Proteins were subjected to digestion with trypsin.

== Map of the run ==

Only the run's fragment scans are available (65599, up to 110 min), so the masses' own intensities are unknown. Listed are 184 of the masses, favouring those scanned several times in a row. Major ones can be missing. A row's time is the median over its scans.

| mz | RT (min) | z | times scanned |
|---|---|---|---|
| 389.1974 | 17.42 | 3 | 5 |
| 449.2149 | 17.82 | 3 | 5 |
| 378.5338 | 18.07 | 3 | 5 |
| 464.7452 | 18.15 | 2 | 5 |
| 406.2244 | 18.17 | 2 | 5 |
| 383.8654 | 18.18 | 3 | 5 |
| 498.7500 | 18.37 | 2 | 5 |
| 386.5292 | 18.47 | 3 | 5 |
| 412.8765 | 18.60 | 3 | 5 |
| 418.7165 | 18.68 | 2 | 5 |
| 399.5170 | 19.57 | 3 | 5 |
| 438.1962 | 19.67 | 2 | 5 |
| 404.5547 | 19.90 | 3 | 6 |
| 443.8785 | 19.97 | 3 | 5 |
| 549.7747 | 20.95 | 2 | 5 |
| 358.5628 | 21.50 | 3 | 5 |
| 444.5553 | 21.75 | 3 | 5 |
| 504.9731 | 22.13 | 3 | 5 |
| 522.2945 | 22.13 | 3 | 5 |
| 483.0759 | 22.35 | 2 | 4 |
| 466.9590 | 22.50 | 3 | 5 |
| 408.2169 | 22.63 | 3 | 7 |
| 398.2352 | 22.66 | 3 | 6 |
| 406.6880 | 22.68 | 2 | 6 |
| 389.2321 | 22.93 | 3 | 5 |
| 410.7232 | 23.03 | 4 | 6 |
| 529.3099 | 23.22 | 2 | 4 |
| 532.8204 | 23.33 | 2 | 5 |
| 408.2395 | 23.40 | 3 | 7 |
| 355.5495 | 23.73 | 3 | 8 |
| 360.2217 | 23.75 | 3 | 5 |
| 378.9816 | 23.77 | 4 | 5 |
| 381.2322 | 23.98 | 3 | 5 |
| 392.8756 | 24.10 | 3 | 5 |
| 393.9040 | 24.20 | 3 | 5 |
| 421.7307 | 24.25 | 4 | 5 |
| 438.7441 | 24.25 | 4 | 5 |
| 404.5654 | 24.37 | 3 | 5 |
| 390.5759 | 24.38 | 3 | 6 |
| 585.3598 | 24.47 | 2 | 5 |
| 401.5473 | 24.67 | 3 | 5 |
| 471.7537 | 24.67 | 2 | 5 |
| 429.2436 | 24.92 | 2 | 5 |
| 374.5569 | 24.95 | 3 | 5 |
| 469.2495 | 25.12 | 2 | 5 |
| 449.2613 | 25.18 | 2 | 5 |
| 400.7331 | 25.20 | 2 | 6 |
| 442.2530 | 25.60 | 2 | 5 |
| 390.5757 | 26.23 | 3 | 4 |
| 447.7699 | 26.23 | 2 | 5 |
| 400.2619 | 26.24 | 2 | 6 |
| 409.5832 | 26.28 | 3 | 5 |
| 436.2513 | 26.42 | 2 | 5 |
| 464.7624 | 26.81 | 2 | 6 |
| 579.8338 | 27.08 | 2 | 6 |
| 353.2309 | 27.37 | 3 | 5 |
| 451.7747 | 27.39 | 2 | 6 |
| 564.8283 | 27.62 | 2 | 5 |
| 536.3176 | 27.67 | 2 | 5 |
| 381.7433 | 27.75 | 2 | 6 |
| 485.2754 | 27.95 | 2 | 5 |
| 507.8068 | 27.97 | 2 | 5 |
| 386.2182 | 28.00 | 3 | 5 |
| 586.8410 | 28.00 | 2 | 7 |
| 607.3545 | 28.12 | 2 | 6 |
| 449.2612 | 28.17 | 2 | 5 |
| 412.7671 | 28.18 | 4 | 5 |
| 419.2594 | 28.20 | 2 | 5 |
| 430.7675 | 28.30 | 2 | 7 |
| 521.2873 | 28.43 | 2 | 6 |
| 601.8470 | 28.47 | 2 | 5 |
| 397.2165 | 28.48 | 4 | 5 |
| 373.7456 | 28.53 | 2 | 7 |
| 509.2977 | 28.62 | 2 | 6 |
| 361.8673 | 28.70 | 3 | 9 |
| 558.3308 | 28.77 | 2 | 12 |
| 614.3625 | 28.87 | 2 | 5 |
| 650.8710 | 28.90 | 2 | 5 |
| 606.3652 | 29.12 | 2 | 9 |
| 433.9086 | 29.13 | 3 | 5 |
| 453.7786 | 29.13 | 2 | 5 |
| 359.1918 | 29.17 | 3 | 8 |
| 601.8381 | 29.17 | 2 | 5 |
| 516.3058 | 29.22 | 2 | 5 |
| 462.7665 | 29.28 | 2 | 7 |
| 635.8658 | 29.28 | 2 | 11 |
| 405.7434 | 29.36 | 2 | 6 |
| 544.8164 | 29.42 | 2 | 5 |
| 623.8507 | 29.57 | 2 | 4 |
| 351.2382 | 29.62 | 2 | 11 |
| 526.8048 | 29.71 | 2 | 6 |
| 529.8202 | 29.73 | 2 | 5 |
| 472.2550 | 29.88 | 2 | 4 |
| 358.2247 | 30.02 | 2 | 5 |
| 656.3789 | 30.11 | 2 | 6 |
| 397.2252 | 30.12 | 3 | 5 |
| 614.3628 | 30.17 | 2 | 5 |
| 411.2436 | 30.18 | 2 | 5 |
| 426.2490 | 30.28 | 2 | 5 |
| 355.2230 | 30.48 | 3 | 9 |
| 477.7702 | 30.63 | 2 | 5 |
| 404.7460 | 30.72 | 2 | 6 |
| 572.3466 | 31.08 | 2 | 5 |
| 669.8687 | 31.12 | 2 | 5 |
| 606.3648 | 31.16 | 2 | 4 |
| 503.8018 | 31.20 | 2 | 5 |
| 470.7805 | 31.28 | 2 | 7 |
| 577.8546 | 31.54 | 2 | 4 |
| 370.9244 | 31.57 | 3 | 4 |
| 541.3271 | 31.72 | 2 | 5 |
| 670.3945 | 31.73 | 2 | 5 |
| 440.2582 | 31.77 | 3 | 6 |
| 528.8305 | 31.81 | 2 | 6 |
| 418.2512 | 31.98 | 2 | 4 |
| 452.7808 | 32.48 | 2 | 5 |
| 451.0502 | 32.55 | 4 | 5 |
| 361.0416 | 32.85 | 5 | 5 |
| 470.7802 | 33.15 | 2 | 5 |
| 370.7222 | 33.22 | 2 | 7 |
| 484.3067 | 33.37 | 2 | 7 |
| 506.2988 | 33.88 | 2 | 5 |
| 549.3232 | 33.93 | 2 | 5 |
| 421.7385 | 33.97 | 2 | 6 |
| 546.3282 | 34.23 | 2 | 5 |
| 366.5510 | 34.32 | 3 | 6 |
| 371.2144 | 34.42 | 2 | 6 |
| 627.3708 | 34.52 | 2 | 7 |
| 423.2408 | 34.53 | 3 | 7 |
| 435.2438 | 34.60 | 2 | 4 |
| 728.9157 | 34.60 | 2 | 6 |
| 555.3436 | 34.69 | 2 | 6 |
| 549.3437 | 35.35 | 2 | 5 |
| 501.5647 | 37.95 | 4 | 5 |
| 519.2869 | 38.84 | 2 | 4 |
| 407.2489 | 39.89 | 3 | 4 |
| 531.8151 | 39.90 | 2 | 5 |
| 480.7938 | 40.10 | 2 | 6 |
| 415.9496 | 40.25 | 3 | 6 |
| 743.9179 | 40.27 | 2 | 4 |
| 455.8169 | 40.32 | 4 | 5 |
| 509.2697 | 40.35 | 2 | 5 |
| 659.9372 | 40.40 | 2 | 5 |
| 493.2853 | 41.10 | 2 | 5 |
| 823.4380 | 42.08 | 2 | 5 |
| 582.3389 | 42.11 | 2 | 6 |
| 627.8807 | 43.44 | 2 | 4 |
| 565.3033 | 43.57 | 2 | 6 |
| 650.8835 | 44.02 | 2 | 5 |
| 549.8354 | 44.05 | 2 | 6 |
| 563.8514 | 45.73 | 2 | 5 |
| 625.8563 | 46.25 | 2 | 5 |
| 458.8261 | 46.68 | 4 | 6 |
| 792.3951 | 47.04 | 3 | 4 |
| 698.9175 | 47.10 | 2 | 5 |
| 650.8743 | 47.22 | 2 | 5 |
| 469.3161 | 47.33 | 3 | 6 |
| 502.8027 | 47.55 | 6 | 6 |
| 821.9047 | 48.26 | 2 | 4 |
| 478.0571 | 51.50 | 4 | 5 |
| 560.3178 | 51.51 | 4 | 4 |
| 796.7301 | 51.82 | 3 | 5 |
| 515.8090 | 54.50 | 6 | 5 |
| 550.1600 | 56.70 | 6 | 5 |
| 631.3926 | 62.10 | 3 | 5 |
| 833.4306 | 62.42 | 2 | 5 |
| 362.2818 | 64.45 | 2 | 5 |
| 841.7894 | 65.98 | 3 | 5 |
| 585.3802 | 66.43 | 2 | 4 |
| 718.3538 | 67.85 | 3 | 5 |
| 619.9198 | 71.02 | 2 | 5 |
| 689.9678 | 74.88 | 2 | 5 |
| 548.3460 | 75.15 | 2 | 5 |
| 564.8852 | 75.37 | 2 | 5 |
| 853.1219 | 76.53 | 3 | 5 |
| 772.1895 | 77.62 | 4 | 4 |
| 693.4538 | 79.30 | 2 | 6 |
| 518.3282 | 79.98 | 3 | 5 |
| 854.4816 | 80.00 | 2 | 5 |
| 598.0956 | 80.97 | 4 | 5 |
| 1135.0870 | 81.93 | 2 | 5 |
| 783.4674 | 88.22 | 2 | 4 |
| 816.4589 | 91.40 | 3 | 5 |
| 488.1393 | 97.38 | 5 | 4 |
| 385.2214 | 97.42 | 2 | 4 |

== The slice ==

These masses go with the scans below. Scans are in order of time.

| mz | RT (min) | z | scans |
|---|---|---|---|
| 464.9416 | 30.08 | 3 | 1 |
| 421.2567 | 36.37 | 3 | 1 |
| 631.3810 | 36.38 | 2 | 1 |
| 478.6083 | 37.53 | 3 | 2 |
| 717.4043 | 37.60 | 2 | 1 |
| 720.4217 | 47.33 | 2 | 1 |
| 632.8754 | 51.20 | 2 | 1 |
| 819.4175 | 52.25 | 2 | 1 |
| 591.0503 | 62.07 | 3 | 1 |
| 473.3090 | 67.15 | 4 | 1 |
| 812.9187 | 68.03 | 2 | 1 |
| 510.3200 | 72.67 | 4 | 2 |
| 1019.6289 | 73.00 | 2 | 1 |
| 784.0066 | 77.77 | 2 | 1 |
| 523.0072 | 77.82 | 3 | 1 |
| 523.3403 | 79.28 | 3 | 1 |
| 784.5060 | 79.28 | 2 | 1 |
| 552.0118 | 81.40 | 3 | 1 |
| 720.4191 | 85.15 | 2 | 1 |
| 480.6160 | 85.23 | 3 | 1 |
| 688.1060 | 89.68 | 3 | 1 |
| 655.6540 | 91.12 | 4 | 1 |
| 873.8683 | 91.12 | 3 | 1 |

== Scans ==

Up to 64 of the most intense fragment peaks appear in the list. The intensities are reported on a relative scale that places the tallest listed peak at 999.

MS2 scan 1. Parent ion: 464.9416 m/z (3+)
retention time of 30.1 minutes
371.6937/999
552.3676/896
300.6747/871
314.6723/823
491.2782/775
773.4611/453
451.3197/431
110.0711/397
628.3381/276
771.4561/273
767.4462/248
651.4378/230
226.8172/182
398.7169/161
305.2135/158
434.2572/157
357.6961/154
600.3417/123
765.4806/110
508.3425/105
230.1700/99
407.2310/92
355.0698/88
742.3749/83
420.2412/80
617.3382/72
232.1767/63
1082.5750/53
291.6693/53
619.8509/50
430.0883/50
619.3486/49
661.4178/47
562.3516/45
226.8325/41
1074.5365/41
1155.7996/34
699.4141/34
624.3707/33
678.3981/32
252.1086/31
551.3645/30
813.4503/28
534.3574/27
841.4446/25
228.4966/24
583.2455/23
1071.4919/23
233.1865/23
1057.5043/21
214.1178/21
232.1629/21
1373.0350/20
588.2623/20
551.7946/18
Matched peaks: 451.3197 y1+ +K(+304.21), 552.3676 y2+ +T, 651.4378 y3+ +V, 765.4806 y4+ +N, 434.2572 b1+ +(+304.21)-E, 491.2782 b2+ +G, 628.3381 b3+ +H, 314.6723 b3++, 742.3749 b4+ +N, 371.6937 b4++, 841.4446 b5+ +V, 534.3574 y2-H2O+, 600.3417 a3+, 813.4503 a5+, 214.1178 internal-NV, 252.1086 internal-HN, 110.0711 Imm-H, 305.2135 tag ion
Sequence: (+304.21)-EGHNVTK(+304.21)
Estimated confidence: 0.99
Lower-ranked matches: nothing close

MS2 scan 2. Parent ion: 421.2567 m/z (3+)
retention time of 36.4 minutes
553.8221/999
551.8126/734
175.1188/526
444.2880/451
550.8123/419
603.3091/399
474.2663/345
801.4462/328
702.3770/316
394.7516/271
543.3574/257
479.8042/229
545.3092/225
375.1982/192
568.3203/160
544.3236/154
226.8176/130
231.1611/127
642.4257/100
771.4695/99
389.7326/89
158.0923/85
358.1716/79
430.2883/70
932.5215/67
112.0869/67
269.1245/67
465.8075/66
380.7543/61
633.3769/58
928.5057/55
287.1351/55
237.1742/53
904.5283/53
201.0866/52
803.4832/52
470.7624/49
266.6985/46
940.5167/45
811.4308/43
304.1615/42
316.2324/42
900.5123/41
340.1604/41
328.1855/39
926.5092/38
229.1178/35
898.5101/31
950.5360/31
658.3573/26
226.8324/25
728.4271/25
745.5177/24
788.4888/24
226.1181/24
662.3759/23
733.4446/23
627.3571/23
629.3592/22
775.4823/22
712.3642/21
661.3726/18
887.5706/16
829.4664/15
Matched peaks: 175.1188 y1+ +R, 304.1615 y2+ +E, 375.1982 y3+ +A, 474.2663 y4+ +V, 603.3091 y5+ +E, 702.3770 y6+ +V, 801.4462 y7+ +V, 231.1611 b1++ +(+304.21)-R, 788.4888 b4+ +VVE, 394.7516 b4++, 887.5706 b5+ +V, 444.2880 b5++, 479.8042 b6++ +A, 544.3236 b7++ +E, 158.0923 y1-NH3+, 287.1351 y2-NH3+, 358.1716 y3-NH3+, 543.3574 b2-NH3+, 642.4257 b3-NH3+, 771.4695 b4-NH3+, 201.0866 internal-AE, 229.1178 internal-VE, 328.1855 internal-VVE, 112.0869 Imm-R-NH3
Sequence: (+304.21)-RVVEVAER
Estimated confidence: 0.99
Lower-ranked matches: nothing close

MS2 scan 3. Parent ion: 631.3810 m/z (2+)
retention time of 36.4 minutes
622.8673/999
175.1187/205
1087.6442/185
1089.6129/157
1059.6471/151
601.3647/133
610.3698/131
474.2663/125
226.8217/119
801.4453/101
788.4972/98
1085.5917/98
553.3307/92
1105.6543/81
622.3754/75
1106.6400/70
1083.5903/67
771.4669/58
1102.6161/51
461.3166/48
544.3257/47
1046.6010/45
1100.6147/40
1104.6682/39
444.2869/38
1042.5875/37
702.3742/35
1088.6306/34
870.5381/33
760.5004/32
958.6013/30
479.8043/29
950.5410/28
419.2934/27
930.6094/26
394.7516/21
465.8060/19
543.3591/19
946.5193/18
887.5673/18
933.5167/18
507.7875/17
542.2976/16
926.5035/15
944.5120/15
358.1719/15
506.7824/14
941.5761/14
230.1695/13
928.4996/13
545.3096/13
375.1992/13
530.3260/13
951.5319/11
The same neutral mass as scan 2, in a different charge state and at about the same time. Recurring here: scan 2's b5++, b6++, b7++, y1+, y3+, y4+, y6+ and y7+.
Matched peaks: 175.1187 y1+ +R, 375.1992 y3+ +AE, 474.2663 y4+ +V, 702.3742 y6+ +VE, 801.4453 y7+ +V, 461.3166 b1+ +(+304.21)-R, 788.4972 b4+ +VVE, 394.7516 b4++, 887.5673 b5+ +V, 444.2869 b5++, 958.6013 b6+ +A, 479.8043 b6++, 1087.6442 b7+ +E, 544.3257 b7++, 358.1719 y3-NH3+, 543.3591 b2-NH3+, 771.4669 b4-NH3+, 870.5381 b5-NH3+, 941.5761 b6-NH3+, 760.5004 a4+, 930.6094 a6+, 1059.6471 a7+, 622.3754 parent-H2O++, 622.8673 parent-NH3++
Sequence: (+304.21)-RVVEVAER
Estimated confidence: 0.95
Lower-ranked matches: nothing close

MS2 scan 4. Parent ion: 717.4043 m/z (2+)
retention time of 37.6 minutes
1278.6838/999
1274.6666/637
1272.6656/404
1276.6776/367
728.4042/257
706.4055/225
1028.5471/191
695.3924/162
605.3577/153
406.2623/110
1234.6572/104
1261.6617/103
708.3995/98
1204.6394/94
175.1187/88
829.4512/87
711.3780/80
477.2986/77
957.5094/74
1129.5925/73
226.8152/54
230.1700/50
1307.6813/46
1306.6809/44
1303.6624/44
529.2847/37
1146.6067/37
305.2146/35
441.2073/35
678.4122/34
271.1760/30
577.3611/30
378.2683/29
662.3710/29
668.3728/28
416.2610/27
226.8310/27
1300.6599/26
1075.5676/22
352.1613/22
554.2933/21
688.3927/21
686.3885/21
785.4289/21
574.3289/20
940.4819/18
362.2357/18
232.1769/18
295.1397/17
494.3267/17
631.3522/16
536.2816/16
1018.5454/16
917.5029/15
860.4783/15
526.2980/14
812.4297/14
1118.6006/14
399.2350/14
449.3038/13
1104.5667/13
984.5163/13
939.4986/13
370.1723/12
Matched peaks: 175.1187 y1+ +R, 416.2610 y4+ +GAL, 574.3289 y6+ +GT, 631.3522 y7+ +G, 728.4042 y8+ +P, 829.4512 y9+ +T, 957.5094 y10+ +Q, 1028.5471 y11+ +A, 406.2623 b1+ +(+304.21)-T, 477.2986 b2+ +A, 605.3577 b3+ +Q, 706.4055 b4+ +T, 860.4783 b6+ +PG, 917.5029 b7+ +G, 1018.5454 b8+ +T, 1075.5676 b9+ +G, 1146.6067 b10+ +A, 271.1760 y2-NH3+, 399.2350 y4-NH3+, 711.3780 y8-NH3+, 812.4297 y9-NH3+, 939.4986 y10-H2O+, 940.4819 y10-NH3+, 688.3927 b4-H2O+, 378.2683 a1+, 449.3038 a2+, 577.3611 a3+, 678.4122 a4+, 708.3995 parent-H2O++, 370.1723 internal-PGGTG, 441.2073 internal-PGGTGA, 305.2146 tag ion
Sequence: (+304.21)-TAQTPGGTGALR
Estimated confidence: 0.99
Lower-ranked matches: nothing close

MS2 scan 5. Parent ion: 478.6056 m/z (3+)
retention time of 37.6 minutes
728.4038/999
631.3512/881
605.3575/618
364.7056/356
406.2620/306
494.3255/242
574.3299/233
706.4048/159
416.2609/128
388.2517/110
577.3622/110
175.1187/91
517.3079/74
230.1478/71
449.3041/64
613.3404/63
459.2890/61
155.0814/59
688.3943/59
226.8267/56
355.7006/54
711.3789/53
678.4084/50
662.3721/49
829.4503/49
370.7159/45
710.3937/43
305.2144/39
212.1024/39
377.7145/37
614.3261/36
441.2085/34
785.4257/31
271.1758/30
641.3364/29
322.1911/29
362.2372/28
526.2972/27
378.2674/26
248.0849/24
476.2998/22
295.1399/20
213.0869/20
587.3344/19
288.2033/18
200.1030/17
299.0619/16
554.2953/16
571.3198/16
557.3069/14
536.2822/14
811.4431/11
The same neutral mass as scan 4, in a different charge state and at about the same time. Recurring here: that scan's b3+, b4+, y1+, y4+, y6+, y7+, y8+ and y9+.
Matched peaks: 175.1187 y1+ +R, 288.2033 y2+ +L, 416.2609 y4+ +GA, 517.3079 y5+ +T, 574.3299 y6+ +G, 631.3512 y7+ +G, 728.4038 y8+ +P, 364.7056 y8++, 829.4503 y9+ +T, 406.2620 b1+ +(+304.21)-T, 605.3575 b3+ +AQ, 706.4048 b4+ +T, 271.1758 y2-NH3+, 557.3069 y6-NH3+, 613.3404 y7-H2O+, 614.3261 y7-NH3+, 710.3937 y8-H2O+, 711.3789 y8-NH3+, 355.7006 y8-H2O++, 811.4431 y9-H2O+, 459.2890 b2-H2O+, 688.3943 b4-H2O+, 378.2674 a1+, 449.3041 a2+, 577.3622 a3+, 678.4084 a4+, 155.0814 internal-PG, 200.1030 internal-AQ, 212.1024 internal-PGG, 441.2085 internal-PGGTGA, 305.2144 tag ion
Sequence: (+304.21)-TAQTPGGTGALR
Estimated confidence: 0.99
Lower-ranked matches: nothing close

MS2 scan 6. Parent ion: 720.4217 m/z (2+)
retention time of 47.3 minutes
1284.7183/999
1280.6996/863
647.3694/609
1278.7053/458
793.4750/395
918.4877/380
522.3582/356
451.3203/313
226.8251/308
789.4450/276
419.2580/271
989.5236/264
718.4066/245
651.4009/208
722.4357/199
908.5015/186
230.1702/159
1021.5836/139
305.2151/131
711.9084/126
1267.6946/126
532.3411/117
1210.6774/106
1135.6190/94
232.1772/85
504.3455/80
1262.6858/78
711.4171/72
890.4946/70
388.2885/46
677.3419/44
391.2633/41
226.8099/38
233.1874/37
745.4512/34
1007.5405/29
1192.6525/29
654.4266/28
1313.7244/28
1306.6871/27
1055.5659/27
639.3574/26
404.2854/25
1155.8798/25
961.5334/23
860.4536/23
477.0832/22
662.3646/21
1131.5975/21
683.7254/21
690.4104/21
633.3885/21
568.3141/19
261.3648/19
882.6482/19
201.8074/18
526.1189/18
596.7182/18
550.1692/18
Matched peaks: 451.3203 y1+ +K(+304.21), 522.3582 y2+ +A, 651.4009 y3+ +E, 722.4357 y4+ +A, 793.4750 y5+ +A, 908.5015 y6+ +D, 1021.5836 y7+ +L, 419.2580 b1+ +(+304.21)-N, 532.3411 b2+ +L, 647.3694 b3+ +D, 718.4066 b4+ +A, 789.4450 b5+ +A, 918.4877 b6+ +E, 989.5236 b7+ +A, 633.3885 y3-H2O+, 890.4946 y6-H2O+, 391.2633 a1+, 504.3455 a2+, 690.4104 a4+, 961.5334 a7+, 711.4171 parent-H2O++, 711.9084 parent-NH3++, 305.2151 tag ion
Sequence: (+304.21)-NLDAAEAK(+304.21)
Estimated confidence: 0.99
Lower-ranked matches: nothing close

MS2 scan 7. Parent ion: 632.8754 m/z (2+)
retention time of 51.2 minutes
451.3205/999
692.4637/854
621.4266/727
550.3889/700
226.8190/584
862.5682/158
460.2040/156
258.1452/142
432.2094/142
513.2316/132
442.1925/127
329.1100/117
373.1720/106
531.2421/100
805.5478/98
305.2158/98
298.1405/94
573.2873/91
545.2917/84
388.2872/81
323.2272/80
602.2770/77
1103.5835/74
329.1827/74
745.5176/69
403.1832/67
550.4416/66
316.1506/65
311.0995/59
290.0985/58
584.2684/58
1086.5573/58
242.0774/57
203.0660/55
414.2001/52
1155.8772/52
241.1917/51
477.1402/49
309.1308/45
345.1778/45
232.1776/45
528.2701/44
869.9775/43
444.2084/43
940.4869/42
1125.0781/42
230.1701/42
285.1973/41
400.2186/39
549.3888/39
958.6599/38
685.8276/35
Matched peaks: 451.3205 y1+ +K(+304.21), 550.3889 y2+ +V, 621.4266 y3+ +A, 692.4637 y4+ +A, 805.5478 y5+ +L, 862.5682 y6+ +G, 316.1506 b3+ +LSD, 403.1832 b4+ +S, 460.2040 b5+ +G, 573.2873 b6+ +L, 298.1405 b3-H2O+, 442.1925 b5-H2O+, 432.2094 a5+, 545.2917 a6+, 203.0660 internal-SD, 258.1452 internal-SGL, 290.0985 internal-SDS, 329.1827 internal-SGLA, 373.1720 internal-DSGL, 305.2158 tag ion
Sequence: LSDSGLAAVK(+304.21)
Estimated confidence: 0.99
Lower-ranked matches: nothing close

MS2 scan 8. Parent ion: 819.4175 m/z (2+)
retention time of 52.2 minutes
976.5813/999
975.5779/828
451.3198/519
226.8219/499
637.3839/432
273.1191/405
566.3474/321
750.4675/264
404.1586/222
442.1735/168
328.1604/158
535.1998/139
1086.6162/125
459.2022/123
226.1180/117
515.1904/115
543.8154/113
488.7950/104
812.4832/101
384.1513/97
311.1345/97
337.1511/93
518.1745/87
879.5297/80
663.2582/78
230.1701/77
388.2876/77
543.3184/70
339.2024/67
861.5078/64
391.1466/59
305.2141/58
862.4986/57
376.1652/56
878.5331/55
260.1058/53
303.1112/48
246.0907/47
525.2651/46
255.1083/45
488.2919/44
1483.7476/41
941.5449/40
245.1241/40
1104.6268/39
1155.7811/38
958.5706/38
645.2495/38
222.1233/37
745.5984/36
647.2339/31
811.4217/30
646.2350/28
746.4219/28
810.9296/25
Matched peaks: 451.3198 y1+ +K(+304.21), 566.3474 y2+ +D, 637.3839 y3+ +A, 750.4675 y4+ +L, 878.5331 y5+ +Q, 975.5779 y6+ +P, 488.2919 y6++, 273.1191 b3+ +TGN, 404.1586 b4+ +M, 535.1998 b5+ +M, 663.2582 b6+ +Q, 1086.6162 y7-NH3+, 543.3184 y7-H2O++, 255.1083 b3-H2O+, 518.1745 b5-NH3+, 645.2495 b6-H2O+, 646.2350 b6-NH3+, 245.1241 a3+, 376.1652 a4+, 226.1180 internal-QP, 246.0907 internal-NM, 260.1058 internal-MQ, 303.1112 internal-GNM, 339.2024 internal-PQL, 391.1466 internal-MMQ, 525.2651 internal-PQLAD, 305.2141 tag ion, 976.5813 y6+ isotope
Sequence: TGNMMQPQLADK(+304.21)
Estimated confidence: 0.99
Lower-ranked matches: nothing close

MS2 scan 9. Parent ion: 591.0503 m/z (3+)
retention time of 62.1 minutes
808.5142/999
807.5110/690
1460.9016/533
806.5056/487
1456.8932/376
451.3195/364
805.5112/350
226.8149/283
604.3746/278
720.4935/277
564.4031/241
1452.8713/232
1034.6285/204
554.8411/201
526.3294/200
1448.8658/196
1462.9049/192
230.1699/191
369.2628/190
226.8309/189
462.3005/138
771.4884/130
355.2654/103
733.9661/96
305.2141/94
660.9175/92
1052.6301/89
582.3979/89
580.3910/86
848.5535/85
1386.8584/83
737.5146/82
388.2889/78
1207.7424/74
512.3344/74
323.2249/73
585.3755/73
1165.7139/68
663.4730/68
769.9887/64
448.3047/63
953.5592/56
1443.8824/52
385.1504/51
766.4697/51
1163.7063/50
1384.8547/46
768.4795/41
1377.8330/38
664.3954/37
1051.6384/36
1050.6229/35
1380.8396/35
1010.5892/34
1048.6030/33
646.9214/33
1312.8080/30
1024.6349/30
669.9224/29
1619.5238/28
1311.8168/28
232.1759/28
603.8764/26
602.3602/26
Matched peaks: 451.3195 y1+ +K(+304.21), 564.4031 y2+ +I, 663.4730 y3+ +V, 720.4935 y4+ +G, 848.5535 y5+ +Q, 1034.6285 y6+ +W, 737.5146 b1+ +(+304.21)-K(+304.21), 369.2628 b1++, 462.3005 b2++ +W, 526.3294 b3++ +Q, 554.8411 b4++ +G, 1207.7424 b5+ +V, 604.3746 b5++, 660.9175 b6++ +I, 585.3755 parent-NH3+++, 305.2141 tag ion
Sequence: (+304.21)-K(+304.21)WQGVIK(+304.21)
Estimated confidence: 0.99
Lower-ranked matches: nothing close

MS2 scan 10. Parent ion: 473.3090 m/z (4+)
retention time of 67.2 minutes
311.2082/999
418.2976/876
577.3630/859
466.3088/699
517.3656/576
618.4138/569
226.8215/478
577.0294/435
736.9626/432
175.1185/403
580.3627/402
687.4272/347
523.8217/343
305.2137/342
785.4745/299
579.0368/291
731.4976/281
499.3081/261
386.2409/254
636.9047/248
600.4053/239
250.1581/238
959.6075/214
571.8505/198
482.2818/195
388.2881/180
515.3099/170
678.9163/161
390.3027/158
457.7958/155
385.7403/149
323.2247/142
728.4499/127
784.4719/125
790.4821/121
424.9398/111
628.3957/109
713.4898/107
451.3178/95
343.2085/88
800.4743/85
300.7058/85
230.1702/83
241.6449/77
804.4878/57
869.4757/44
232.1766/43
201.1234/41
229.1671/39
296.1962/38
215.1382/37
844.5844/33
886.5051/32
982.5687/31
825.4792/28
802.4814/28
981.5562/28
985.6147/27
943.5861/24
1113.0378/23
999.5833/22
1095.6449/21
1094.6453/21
Matched peaks: 175.1185 y1+ +R, 499.3081 y4+ +PAR, 250.1581 y4++, 466.3088 y5++ +K(+304.21), 311.2082 y5+++, 523.8217 y6++ +D, 580.3627 y7++ +L, 636.9047 y8++ +L, 424.9398 y8+++, 687.4272 y9++ +T, 736.9626 y10++ +V, 418.2976 b1+ +(+304.21)-I, 517.3656 b2+ +V, 618.4138 b3+ +T, 731.4976 b4+ +L, 844.5844 b5+ +L, 959.6075 b6+ +D, 482.2818 y4-NH3+, 241.6449 y4-NH3++, 457.7958 y5-NH3++, 515.3099 y6-NH3++, 571.8505 y7-NH3++, 628.3957 y8-NH3++, 678.9163 y9-NH3++, 728.4499 y10-NH3++, 600.4053 b3-H2O+, 713.4898 b4-H2O+, 390.3027 a1+, 201.1234 internal-VT, 215.1382 internal-TL, 305.2137 tag ion
Sequence: (+304.21)-IVTLLDK(+304.21)PARR
Estimated confidence: 0.99
Lower-ranked matches: nothing close

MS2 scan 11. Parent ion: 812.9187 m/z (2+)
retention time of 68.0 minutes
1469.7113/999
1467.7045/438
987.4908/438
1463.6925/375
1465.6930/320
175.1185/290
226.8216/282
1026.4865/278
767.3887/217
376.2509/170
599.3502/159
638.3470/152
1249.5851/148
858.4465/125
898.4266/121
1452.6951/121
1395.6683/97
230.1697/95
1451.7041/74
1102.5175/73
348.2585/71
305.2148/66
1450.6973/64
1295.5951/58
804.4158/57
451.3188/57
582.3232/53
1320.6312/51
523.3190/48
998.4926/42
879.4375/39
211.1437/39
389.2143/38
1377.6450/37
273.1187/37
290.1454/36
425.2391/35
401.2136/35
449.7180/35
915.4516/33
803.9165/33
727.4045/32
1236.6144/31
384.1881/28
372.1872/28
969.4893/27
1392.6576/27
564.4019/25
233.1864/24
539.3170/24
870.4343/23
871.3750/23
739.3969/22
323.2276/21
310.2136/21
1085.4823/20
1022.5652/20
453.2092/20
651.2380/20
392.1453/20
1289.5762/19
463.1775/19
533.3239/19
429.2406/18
Matched peaks: 175.1185 y1+ +R, 290.1454 y2+ +D, 389.2143 y3+ +V, 599.3502 y5+ +PI, 727.4045 y6+ +Q, 858.4465 y7+ +M, 987.4908 y8+ +E, 1102.5175 y9+ +N(+0.98), 1249.5851 y10+ +F, 376.2509 b1+ +(+304.21)-A, 523.3190 b2+ +F, 638.3470 b3+ +N(+0.98), 767.3887 b4+ +E, 898.4266 b5+ +M, 1026.4865 b6+ +Q, 1236.6144 b8+ +PI, 273.1187 y2-NH3+, 372.1872 y3-NH3+, 582.3232 y5-NH3+, 969.4893 y8-H2O+, 1085.4823 y9-NH3+, 348.2585 a1+, 739.3969 a4+, 870.4343 a5+, 998.4926 a6+, 803.9165 parent-H2O++, 211.1437 internal-PI, 310.2136 internal-PIV, 392.1453 internal-FN(+0.98)E, 425.2391 internal-PIVD, 305.2148 tag ion, 804.4158 parent-H2O++ isotope
Sequence: (+304.21)-AFN(+0.98)EMQPIVDR
Estimated confidence: 0.99
Lower-ranked matches: nothing close

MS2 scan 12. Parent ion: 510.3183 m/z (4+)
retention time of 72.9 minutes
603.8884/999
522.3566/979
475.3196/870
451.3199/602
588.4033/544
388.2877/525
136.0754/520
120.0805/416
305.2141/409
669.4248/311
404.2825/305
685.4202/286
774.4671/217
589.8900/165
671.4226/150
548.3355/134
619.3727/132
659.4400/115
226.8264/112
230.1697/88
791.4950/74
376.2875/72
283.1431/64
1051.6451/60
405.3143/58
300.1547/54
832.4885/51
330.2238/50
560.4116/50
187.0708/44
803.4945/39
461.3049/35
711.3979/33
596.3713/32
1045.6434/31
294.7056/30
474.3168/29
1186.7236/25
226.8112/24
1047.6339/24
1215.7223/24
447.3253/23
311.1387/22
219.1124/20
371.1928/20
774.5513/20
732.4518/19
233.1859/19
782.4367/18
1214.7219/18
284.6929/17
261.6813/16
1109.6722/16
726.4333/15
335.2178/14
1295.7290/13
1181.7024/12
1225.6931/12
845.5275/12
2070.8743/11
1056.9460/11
Matched peaks: 451.3199 y1+ +K(+304.21), 522.3566 y2+ +A, 261.6813 y2++, 669.4248 y3+ +F, 335.2178 y3++, 832.4885 y4+ +Y, 404.2825 b1+ +(+304.21)-V, 475.3196 b2+ +A, 588.4033 b3+ +L, 659.4400 b4+ +A, 774.4671 b5+ +D, 603.8884 b6++ +K(+304.21), 685.4202 b7++ +Y, 376.2875 a1+, 447.3253 a2+, 560.4116 a3+, 187.0708 internal-AD, 219.1124 internal-FA, 283.1431 internal-YF-CO, 300.1547 internal-LAD, 311.1387 internal-YF, 371.1928 internal-ALAD, 548.3355 internal-DK(+304.21), 596.3713 internal-K(+304.21)Y, 619.3727 internal-ADK(+304.21), 711.3979 internal-DK(+304.21)Y, 732.4518 internal-LADK(+304.21), 782.4367 internal-ADK(+304.21)Y, 120.0805 Imm-F, 136.0754 Imm-Y, 305.2141 tag ion
Sequence: (+304.21)-VALADK(+304.21)YFAK(+304.21)
Estimated confidence: 0.99
Lower-ranked matches: nothing close

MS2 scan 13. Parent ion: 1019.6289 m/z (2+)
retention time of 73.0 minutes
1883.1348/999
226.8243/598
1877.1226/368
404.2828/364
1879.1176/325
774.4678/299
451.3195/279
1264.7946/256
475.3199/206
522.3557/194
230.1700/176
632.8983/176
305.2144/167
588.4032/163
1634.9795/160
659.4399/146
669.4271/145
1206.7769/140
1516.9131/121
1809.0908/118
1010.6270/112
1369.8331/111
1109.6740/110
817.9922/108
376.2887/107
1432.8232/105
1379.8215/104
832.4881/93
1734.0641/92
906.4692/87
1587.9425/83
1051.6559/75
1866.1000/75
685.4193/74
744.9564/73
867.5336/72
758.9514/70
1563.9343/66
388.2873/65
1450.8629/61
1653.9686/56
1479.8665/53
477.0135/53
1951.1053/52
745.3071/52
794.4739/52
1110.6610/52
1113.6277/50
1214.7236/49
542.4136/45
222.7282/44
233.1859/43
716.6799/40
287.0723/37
The same neutral mass as scan 12, in a different charge state and at about the same time. Shared peaks include that scan's b3+, b4+, b5+, b7++, y1+, y2+, y3+ and y4+.
Matched peaks: 451.3195 y1+ +K(+304.21), 522.3557 y2+ +A, 669.4271 y3+ +F, 832.4881 y4+ +Y, 1264.7946 y5+ +K(+304.21), 632.8983 y5++, 1379.8215 y6+ +D, 1450.8629 y7+ +A, 1563.9343 y8+ +L, 1634.9795 y9+ +A, 817.9922 y9++, 404.2828 b1+ +(+304.21)-V, 475.3199 b2+ +A, 588.4032 b3+ +L, 659.4399 b4+ +A, 774.4678 b5+ +D, 1206.7769 b6+ +K(+304.21), 1369.8331 b7+ +Y, 685.4193 b7++, 1516.9131 b8+ +F, 758.9514 b8++, 1587.9425 b9+ +A, 794.4739 b9++, 376.2887 a1+, 1010.6270 parent-H2O++, 305.2144 tag ion
Sequence: (+304.21)-VALADK(+304.21)YFAK(+304.21)
Estimated confidence: 0.99
Lower-ranked matches: nothing close

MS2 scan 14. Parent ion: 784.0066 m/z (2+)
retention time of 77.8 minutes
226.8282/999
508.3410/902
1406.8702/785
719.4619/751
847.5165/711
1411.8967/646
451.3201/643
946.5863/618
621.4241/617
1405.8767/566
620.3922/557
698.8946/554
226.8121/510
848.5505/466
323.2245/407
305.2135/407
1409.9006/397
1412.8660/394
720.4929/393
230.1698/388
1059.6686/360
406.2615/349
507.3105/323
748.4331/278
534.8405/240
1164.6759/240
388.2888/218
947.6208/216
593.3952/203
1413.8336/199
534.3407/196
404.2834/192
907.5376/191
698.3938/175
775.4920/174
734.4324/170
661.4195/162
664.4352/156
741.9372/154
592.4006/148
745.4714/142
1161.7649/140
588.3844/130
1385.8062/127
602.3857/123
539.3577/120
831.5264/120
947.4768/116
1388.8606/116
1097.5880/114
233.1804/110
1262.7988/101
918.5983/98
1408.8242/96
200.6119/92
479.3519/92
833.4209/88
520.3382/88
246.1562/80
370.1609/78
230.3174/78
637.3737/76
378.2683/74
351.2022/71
Matched peaks: 451.3201 y1+ +K(+304.21), 508.3410 y2+ +G, 621.4241 y3+ +L, 720.4929 y4+ +V, 848.5505 y5+ +Q, 947.6208 y6+ +V, 406.2615 b1+ +(+304.21)-T, 507.3105 b2+ +T, 620.3922 b3+ +L, 719.4619 b4+ +V, 847.5165 b5+ +Q, 946.5863 b6+ +V, 1059.6686 b7+ +L, 831.5264 y5-NH3+, 602.3857 b3-H2O+, 378.2683 a1+, 592.4006 a3+, 918.5983 a6+, 775.4920 parent-NH3++, 305.2135 tag ion
Sequence: (+304.21)-TTLVQVLGK(+304.21)
Estimated confidence: 0.99
Lower-ranked matches: nothing close

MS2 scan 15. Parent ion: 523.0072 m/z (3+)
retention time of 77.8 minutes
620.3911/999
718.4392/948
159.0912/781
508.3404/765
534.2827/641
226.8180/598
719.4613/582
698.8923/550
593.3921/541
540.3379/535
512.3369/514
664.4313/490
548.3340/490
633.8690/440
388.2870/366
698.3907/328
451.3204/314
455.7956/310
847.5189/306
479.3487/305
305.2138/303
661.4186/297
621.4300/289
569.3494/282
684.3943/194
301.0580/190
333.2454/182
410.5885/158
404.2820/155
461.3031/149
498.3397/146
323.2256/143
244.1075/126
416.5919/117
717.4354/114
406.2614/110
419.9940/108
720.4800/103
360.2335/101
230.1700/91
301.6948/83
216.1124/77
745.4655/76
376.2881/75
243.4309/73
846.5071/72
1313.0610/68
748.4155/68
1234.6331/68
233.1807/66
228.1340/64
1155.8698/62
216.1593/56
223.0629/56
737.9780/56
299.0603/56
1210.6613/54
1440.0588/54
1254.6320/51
Same neutral mass as scan 14, at another charge and at about the same time. The peaks in common include scan 14's b1+, b3+, b4+, b5+, y1+, y2+ and y3+.
Matched peaks: 451.3204 y1+ +K(+304.21), 508.3404 y2+ +G, 621.4300 y3+ +L, 406.2614 b1+ +(+304.21)-T, 620.3911 b3+ +TL, 719.4613 b4+ +V, 847.5189 b5+ +Q, 305.2138 tag ion
Sequence: (+304.21)-TTLVQVLGK(+304.21)
Estimated confidence: 0.99
Lower-ranked matches: nothing close

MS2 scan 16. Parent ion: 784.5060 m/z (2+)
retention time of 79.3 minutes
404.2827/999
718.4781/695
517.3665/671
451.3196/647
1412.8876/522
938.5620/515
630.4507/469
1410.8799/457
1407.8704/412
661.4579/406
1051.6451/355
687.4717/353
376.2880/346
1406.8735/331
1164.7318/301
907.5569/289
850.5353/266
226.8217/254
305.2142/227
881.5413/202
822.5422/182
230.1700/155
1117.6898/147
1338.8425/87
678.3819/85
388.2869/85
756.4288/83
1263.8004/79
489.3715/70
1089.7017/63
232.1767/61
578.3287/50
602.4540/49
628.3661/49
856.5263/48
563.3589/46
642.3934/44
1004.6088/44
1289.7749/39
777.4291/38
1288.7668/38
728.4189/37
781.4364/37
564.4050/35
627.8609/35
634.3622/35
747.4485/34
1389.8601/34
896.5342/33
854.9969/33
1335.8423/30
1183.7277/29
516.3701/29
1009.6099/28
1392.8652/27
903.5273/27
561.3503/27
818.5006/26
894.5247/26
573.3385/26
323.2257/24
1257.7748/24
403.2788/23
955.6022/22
Matched peaks: 451.3196 y1+ +K(+304.21), 564.4050 y2+ +I, 661.4579 y3+ +P, 718.4781 y4+ +G, 881.5413 y5+ +Y, 938.5620 y6+ +G, 1051.6451 y7+ +L, 1164.7318 y8+ +I, 404.2827 b1+ +(+304.21)-V, 517.3665 b2+ +I, 630.4507 b3+ +L, 687.4717 b4+ +G, 850.5353 b5+ +Y, 907.5569 b6+ +G, 1004.6088 b7+ +P, 1117.6898 b8+ +I, 376.2880 a1+, 489.3715 a2+, 602.4540 a3+, 822.5422 a5+, 1089.7017 a8+, 305.2142 tag ion
Sequence: (+304.21)-VILGYGPIK(+304.21)
Estimated confidence: 0.99
Lower-ranked matches: nothing close

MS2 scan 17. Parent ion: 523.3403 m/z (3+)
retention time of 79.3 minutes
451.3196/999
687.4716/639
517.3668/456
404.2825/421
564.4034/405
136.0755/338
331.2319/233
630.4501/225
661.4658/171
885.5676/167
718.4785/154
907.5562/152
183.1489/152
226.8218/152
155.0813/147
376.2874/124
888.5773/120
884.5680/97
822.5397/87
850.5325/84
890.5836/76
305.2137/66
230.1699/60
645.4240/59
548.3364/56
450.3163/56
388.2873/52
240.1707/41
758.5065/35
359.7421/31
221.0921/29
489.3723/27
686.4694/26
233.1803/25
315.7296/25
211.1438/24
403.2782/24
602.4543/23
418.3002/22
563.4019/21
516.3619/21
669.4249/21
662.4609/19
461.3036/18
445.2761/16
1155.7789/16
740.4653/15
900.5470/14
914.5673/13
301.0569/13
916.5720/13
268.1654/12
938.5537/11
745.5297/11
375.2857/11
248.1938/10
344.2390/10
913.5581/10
Same neutral mass as scan 16, at another charge and at about the same time. The peaks in common include scan 16's b3+, b4+, b5+, b6+, y1+, y2+, y4+ and y6+.
Matched peaks: 451.3196 y1+ +K(+304.21), 564.4034 y2+ +I, 331.2319 y3++ +P, 718.4785 y4+ +G, 359.7421 y4++, 938.5537 y6+ +GY, 404.2825 b1+ +(+304.21)-V, 517.3668 b2+ +I, 630.4501 b3+ +L, 687.4716 b4+ +G, 850.5325 b5+ +Y, 907.5562 b6+ +G, 376.2874 a1+, 489.3723 a2+, 602.4543 a3+, 822.5397 a5+, 155.0813 internal-GP, 183.1489 internal-PI-CO, 211.1438 internal-PI, 221.0921 internal-GY, 268.1654 internal-GPI, 136.0755 Imm-Y, 305.2137 tag ion
Sequence: (+304.21)-VILGYGPIK(+304.21)
Estimated confidence: 0.99
Lower-ranked matches: nothing close

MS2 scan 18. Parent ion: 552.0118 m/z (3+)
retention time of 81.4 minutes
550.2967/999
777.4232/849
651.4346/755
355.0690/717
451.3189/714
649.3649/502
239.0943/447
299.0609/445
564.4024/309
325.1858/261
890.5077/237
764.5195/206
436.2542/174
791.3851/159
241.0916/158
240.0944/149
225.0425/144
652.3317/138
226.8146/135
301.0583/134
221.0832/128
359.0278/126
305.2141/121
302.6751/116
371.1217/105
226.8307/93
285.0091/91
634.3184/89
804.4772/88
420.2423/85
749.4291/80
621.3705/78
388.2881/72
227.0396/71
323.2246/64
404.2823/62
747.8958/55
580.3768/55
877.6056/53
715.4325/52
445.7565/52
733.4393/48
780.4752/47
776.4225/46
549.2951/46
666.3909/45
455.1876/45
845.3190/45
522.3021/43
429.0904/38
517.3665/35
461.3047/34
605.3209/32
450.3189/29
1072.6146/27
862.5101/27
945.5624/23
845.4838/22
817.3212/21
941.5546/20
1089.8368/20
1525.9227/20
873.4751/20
Matched peaks: 451.3189 y1+ +K(+304.21), 564.4024 y2+ +L, 651.4346 y3+ +S, 764.5195 y4+ +I, 877.6056 y5+ +L, 436.2542 b1+ +(+304.21)-M, 550.2967 b2+ +N, 649.3649 b3+ +V, 777.4232 b4+ +Q, 890.5077 b5+ +L, 873.4751 b5-NH3+, 1072.6146 b7-H2O+, 522.3021 a2+, 621.3705 a3+, 749.4291 a4+, 862.5101 a5+, 305.2141 tag ion
Sequence: (+304.21)-MNVQLISLK(+304.21)
Estimated confidence: 0.99
Lower-ranked matches: nothing close

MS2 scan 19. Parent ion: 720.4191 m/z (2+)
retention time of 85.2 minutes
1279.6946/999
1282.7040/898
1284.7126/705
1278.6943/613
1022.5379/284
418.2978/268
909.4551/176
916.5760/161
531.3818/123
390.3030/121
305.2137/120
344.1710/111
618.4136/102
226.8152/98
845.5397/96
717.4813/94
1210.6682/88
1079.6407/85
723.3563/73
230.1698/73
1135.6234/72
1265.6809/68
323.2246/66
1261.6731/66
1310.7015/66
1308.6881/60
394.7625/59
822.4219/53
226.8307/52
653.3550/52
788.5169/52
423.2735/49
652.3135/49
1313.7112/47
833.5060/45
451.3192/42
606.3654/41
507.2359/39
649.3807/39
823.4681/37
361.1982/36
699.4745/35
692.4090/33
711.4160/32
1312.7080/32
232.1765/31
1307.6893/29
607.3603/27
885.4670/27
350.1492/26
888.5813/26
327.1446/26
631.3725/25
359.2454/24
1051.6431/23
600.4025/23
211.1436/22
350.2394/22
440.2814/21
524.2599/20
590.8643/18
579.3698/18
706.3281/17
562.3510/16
Matched peaks: 361.1982 y2+ +WR, 524.2599 y3+ +Y, 652.3135 y5+ +GA, 723.3563 y6+ +A, 822.4219 y7+ +V, 909.4551 y8+ +S, 1022.5379 y9+ +L, 418.2978 b1+ +(+304.21)-L, 531.3818 b2+ +L, 618.4136 b3+ +S, 717.4813 b4+ +V, 788.5169 b5+ +A, 845.5397 b6+ +G, 916.5760 b7+ +A, 1079.6407 b8+ +Y, 344.1710 y2-NH3+, 507.2359 y3-NH3+, 706.3281 y6-NH3+, 600.4025 b3-H2O+, 699.4745 b4-H2O+, 390.3030 a1+, 888.5813 a7+, 1051.6431 a8+, 711.4160 parent-H2O++, 305.2137 tag ion
Sequence: (+304.21)-LLSVAGAYWR
Estimated confidence: 0.99
Lower-ranked matches: nothing close

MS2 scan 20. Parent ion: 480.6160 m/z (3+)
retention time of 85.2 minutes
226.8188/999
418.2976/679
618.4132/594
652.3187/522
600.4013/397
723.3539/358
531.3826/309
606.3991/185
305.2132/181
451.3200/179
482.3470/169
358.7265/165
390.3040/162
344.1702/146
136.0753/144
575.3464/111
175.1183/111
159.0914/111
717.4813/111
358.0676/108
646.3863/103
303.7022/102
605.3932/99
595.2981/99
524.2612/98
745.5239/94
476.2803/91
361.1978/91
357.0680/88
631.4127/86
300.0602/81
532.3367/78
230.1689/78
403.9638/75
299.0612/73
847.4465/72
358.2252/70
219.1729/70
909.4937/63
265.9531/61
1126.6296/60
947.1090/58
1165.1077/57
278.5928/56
The same neutral mass as scan 19, at another charge and at about the same time. Recurring here: scan 19's b1+, b2+, b3+, b4+, y2+, y3+, y5+ and y6+.
Matched peaks: 175.1183 y1+ +R, 361.1978 y2+ +W, 524.2612 y3+ +Y, 595.2981 y4+ +A, 652.3187 y5+ +G, 723.3539 y6+ +A, 418.2976 b1+ +(+304.21)-L, 531.3826 b2+ +L, 618.4132 b3+ +S, 717.4813 b4+ +V, 344.1702 y2-NH3+, 600.4013 b3-H2O+, 390.3040 a1+, 136.0753 Imm-Y, 159.0914 Imm-W, 305.2132 tag ion
Sequence: (+304.21)-LLSVAGAYWR
Estimated confidence: 0.99
Lower-ranked matches: nothing close

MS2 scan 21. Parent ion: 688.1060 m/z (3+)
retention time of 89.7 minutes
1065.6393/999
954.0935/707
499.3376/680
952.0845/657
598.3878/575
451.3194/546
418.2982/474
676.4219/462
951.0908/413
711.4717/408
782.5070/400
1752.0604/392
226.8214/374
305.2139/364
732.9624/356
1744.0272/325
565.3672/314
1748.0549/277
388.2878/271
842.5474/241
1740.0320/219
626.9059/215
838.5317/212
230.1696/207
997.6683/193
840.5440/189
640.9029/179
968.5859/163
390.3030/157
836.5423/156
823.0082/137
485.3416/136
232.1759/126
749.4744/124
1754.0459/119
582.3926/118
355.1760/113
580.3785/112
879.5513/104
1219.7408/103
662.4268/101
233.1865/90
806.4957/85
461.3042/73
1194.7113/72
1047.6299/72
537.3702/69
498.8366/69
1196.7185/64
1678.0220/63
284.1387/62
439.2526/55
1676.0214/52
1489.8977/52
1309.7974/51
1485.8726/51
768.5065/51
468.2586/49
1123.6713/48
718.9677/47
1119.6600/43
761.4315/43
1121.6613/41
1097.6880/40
Matched peaks: 451.3194 y1+ +K(+304.21), 598.3878 y2+ +F, 711.4717 y3+ +L, 782.5070 y4+ +A, 968.5859 y5+ +W, 1065.6393 y6+ +P, 749.4744 y7++ +K(+304.21), 823.0082 y8++ +F, 418.2982 b1+ +(+304.21)-L, 565.3672 b2+ +F, 997.6683 b3+ +K(+304.21), 499.3376 b3++, 640.9029 b5++ +PW, 676.4219 b6++ +A, 732.9624 b7++ +L, 806.4957 b8++ +F, 580.3785 y2-H2O+, 390.3030 a1+, 537.3702 a2+, 284.1387 internal-PW, 355.1760 internal-PWA, 468.2586 internal-PWAL, 305.2139 tag ion
Sequence: (+304.21)-LFK(+304.21)PWALFK(+304.21)
Estimated confidence: 0.60
Lower-ranked matches: (+304.21)-LFK(+304.21)PWAIFK(+304.21), 0.35

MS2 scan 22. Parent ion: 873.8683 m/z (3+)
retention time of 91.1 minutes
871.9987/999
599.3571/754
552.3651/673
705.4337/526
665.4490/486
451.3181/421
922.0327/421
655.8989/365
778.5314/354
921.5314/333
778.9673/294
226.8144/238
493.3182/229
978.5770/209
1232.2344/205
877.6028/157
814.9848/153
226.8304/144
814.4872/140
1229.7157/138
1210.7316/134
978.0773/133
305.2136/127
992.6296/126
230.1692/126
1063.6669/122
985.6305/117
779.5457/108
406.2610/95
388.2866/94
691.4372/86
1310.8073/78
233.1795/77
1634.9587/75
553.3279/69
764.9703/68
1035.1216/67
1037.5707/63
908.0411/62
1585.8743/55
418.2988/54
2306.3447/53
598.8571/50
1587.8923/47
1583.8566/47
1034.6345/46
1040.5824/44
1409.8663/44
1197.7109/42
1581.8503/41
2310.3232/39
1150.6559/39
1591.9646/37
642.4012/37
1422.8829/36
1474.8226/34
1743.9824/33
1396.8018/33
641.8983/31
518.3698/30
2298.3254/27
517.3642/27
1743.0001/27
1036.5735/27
Matched peaks: 451.3181 y1+ +K(+304.21), 552.3651 y2+ +T, 665.4490 y3+ +L, 778.5314 y4+ +L, 877.6028 y5+ +V, 992.6296 y6+ +D, 1063.6669 y7+ +A, 1210.7316 y8+ +F, 1422.8829 y10+ +IV, 1634.9587 y12+ +PD, 406.2610 b1+ +(+304.21)-T, 553.3279 b2+ +F, 985.6305 b3+ +K(+304.21), 493.3182 b3++, 1197.7109 b5+ +PD, 599.3571 b5++, 655.8989 b6++ +I, 1409.8663 b7+ +V, 705.4337 b7++, 778.9673 b8++ +F, 814.4872 b9++ +A, 1743.0001 b10+ +D, 871.9987 b10++, 921.5314 b11++ +V, 978.0773 b12++ +L, 305.2136 tag ion, 814.9848 b9++ isotope, 922.0327 b11++ isotope, 978.5770 b12++ isotope
Sequence: (+304.21)-TFK(+304.21)PDIVFADVLLTK(+304.21)
Estimated confidence: 0.99
Lower-ranked matches: nothing close

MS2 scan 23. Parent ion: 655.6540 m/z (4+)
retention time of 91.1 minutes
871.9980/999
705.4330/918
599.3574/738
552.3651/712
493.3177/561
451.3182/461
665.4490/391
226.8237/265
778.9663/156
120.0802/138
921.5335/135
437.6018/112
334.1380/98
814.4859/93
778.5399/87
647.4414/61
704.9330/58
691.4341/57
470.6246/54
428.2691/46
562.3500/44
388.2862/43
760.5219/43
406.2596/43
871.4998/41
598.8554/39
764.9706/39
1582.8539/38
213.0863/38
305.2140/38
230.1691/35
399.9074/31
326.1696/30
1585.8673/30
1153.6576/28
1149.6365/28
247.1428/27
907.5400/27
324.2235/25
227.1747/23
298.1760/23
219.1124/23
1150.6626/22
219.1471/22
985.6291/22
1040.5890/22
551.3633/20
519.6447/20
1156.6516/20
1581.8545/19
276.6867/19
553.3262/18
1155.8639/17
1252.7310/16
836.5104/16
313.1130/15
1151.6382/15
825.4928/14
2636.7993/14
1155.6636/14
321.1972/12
The same neutral mass as scan 22, at another charge and at about the same time. Recurring here: that scan's b8++, b9++, b10++, b11++, y1+, y2+, y3+ and y4+.
Matched peaks: 451.3182 y1+ +K(+304.21), 552.3651 y2+ +T, 276.6867 y2++, 665.4490 y3+ +L, 778.5399 y4+ +L, 406.2596 b1+ +(+304.21)-T, 553.3262 b2+ +F, 985.6291 b3+ +K(+304.21), 493.3177 b3++, 599.3574 b5++ +PD, 705.4330 b7++ +IV, 778.9663 b8++ +F, 814.4859 b9++ +A, 871.9980 b10++ +D, 921.5335 b11++ +V, 647.4414 y3-H2O+, 324.2235 y3-H2O++, 760.5219 y4-H2O+, 213.0863 internal-PD, 219.1124 internal-FA, 219.1471 internal-VF-CO, 227.1747 internal-LL, 247.1428 internal-VF, 326.1696 internal-PDI, 334.1380 internal-FAD, 120.0802 Imm-F, 305.2140 tag ion
Sequence: (+304.21)-TFK(+304.21)PDIVFADVLLTK(+304.21)
Estimated confidence: 0.99
Lower-ranked matches: nothing close

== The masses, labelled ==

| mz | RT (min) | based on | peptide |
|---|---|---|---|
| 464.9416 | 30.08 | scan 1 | (+304.21)-EGHNVTK(+304.21) |
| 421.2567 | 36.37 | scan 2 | (+304.21)-RVVEVAER |
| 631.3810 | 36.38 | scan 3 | (+304.21)-RVVEVAER |
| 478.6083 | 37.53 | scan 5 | (+304.21)-TAQTPGGTGALR |
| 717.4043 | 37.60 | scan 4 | (+304.21)-TAQTPGGTGALR |
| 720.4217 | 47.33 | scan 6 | (+304.21)-NLDAAEAK(+304.21) |
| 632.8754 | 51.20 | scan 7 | LSDSGLAAVK(+304.21) |
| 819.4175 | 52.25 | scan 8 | TGNMMQPQLADK(+304.21) |
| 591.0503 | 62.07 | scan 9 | (+304.21)-K(+304.21)WQGVIK(+304.21) |
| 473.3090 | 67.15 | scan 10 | (+304.21)-IVTLLDK(+304.21)PARR |
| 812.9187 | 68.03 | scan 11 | (+304.21)-AFN(+0.98)EMQPIVDR |
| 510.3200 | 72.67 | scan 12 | (+304.21)-VALADK(+304.21)YFAK(+304.21) |
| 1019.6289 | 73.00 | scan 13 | (+304.21)-VALADK(+304.21)YFAK(+304.21) |
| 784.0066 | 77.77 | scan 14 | (+304.21)-TTLVQVLGK(+304.21) |
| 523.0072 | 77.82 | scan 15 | (+304.21)-TTLVQVLGK(+304.21) |
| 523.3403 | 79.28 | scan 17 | (+304.21)-VILGYGPIK(+304.21) |
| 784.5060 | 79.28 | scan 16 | (+304.21)-VILGYGPIK(+304.21) |
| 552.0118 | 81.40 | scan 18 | (+304.21)-MNVQLISLK(+304.21) |
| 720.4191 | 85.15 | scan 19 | (+304.21)-LLSVAGAYWR |
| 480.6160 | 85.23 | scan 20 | (+304.21)-LLSVAGAYWR |
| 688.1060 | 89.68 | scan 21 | (+304.21)-LFK(+304.21)PWALFK(+304.21) (I or L uncertain) |
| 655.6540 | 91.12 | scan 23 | (+304.21)-TFK(+304.21)PDIVFADVLLTK(+304.21) |
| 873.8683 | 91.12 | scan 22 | (+304.21)-TFK(+304.21)PDIVFADVLLTK(+304.21) |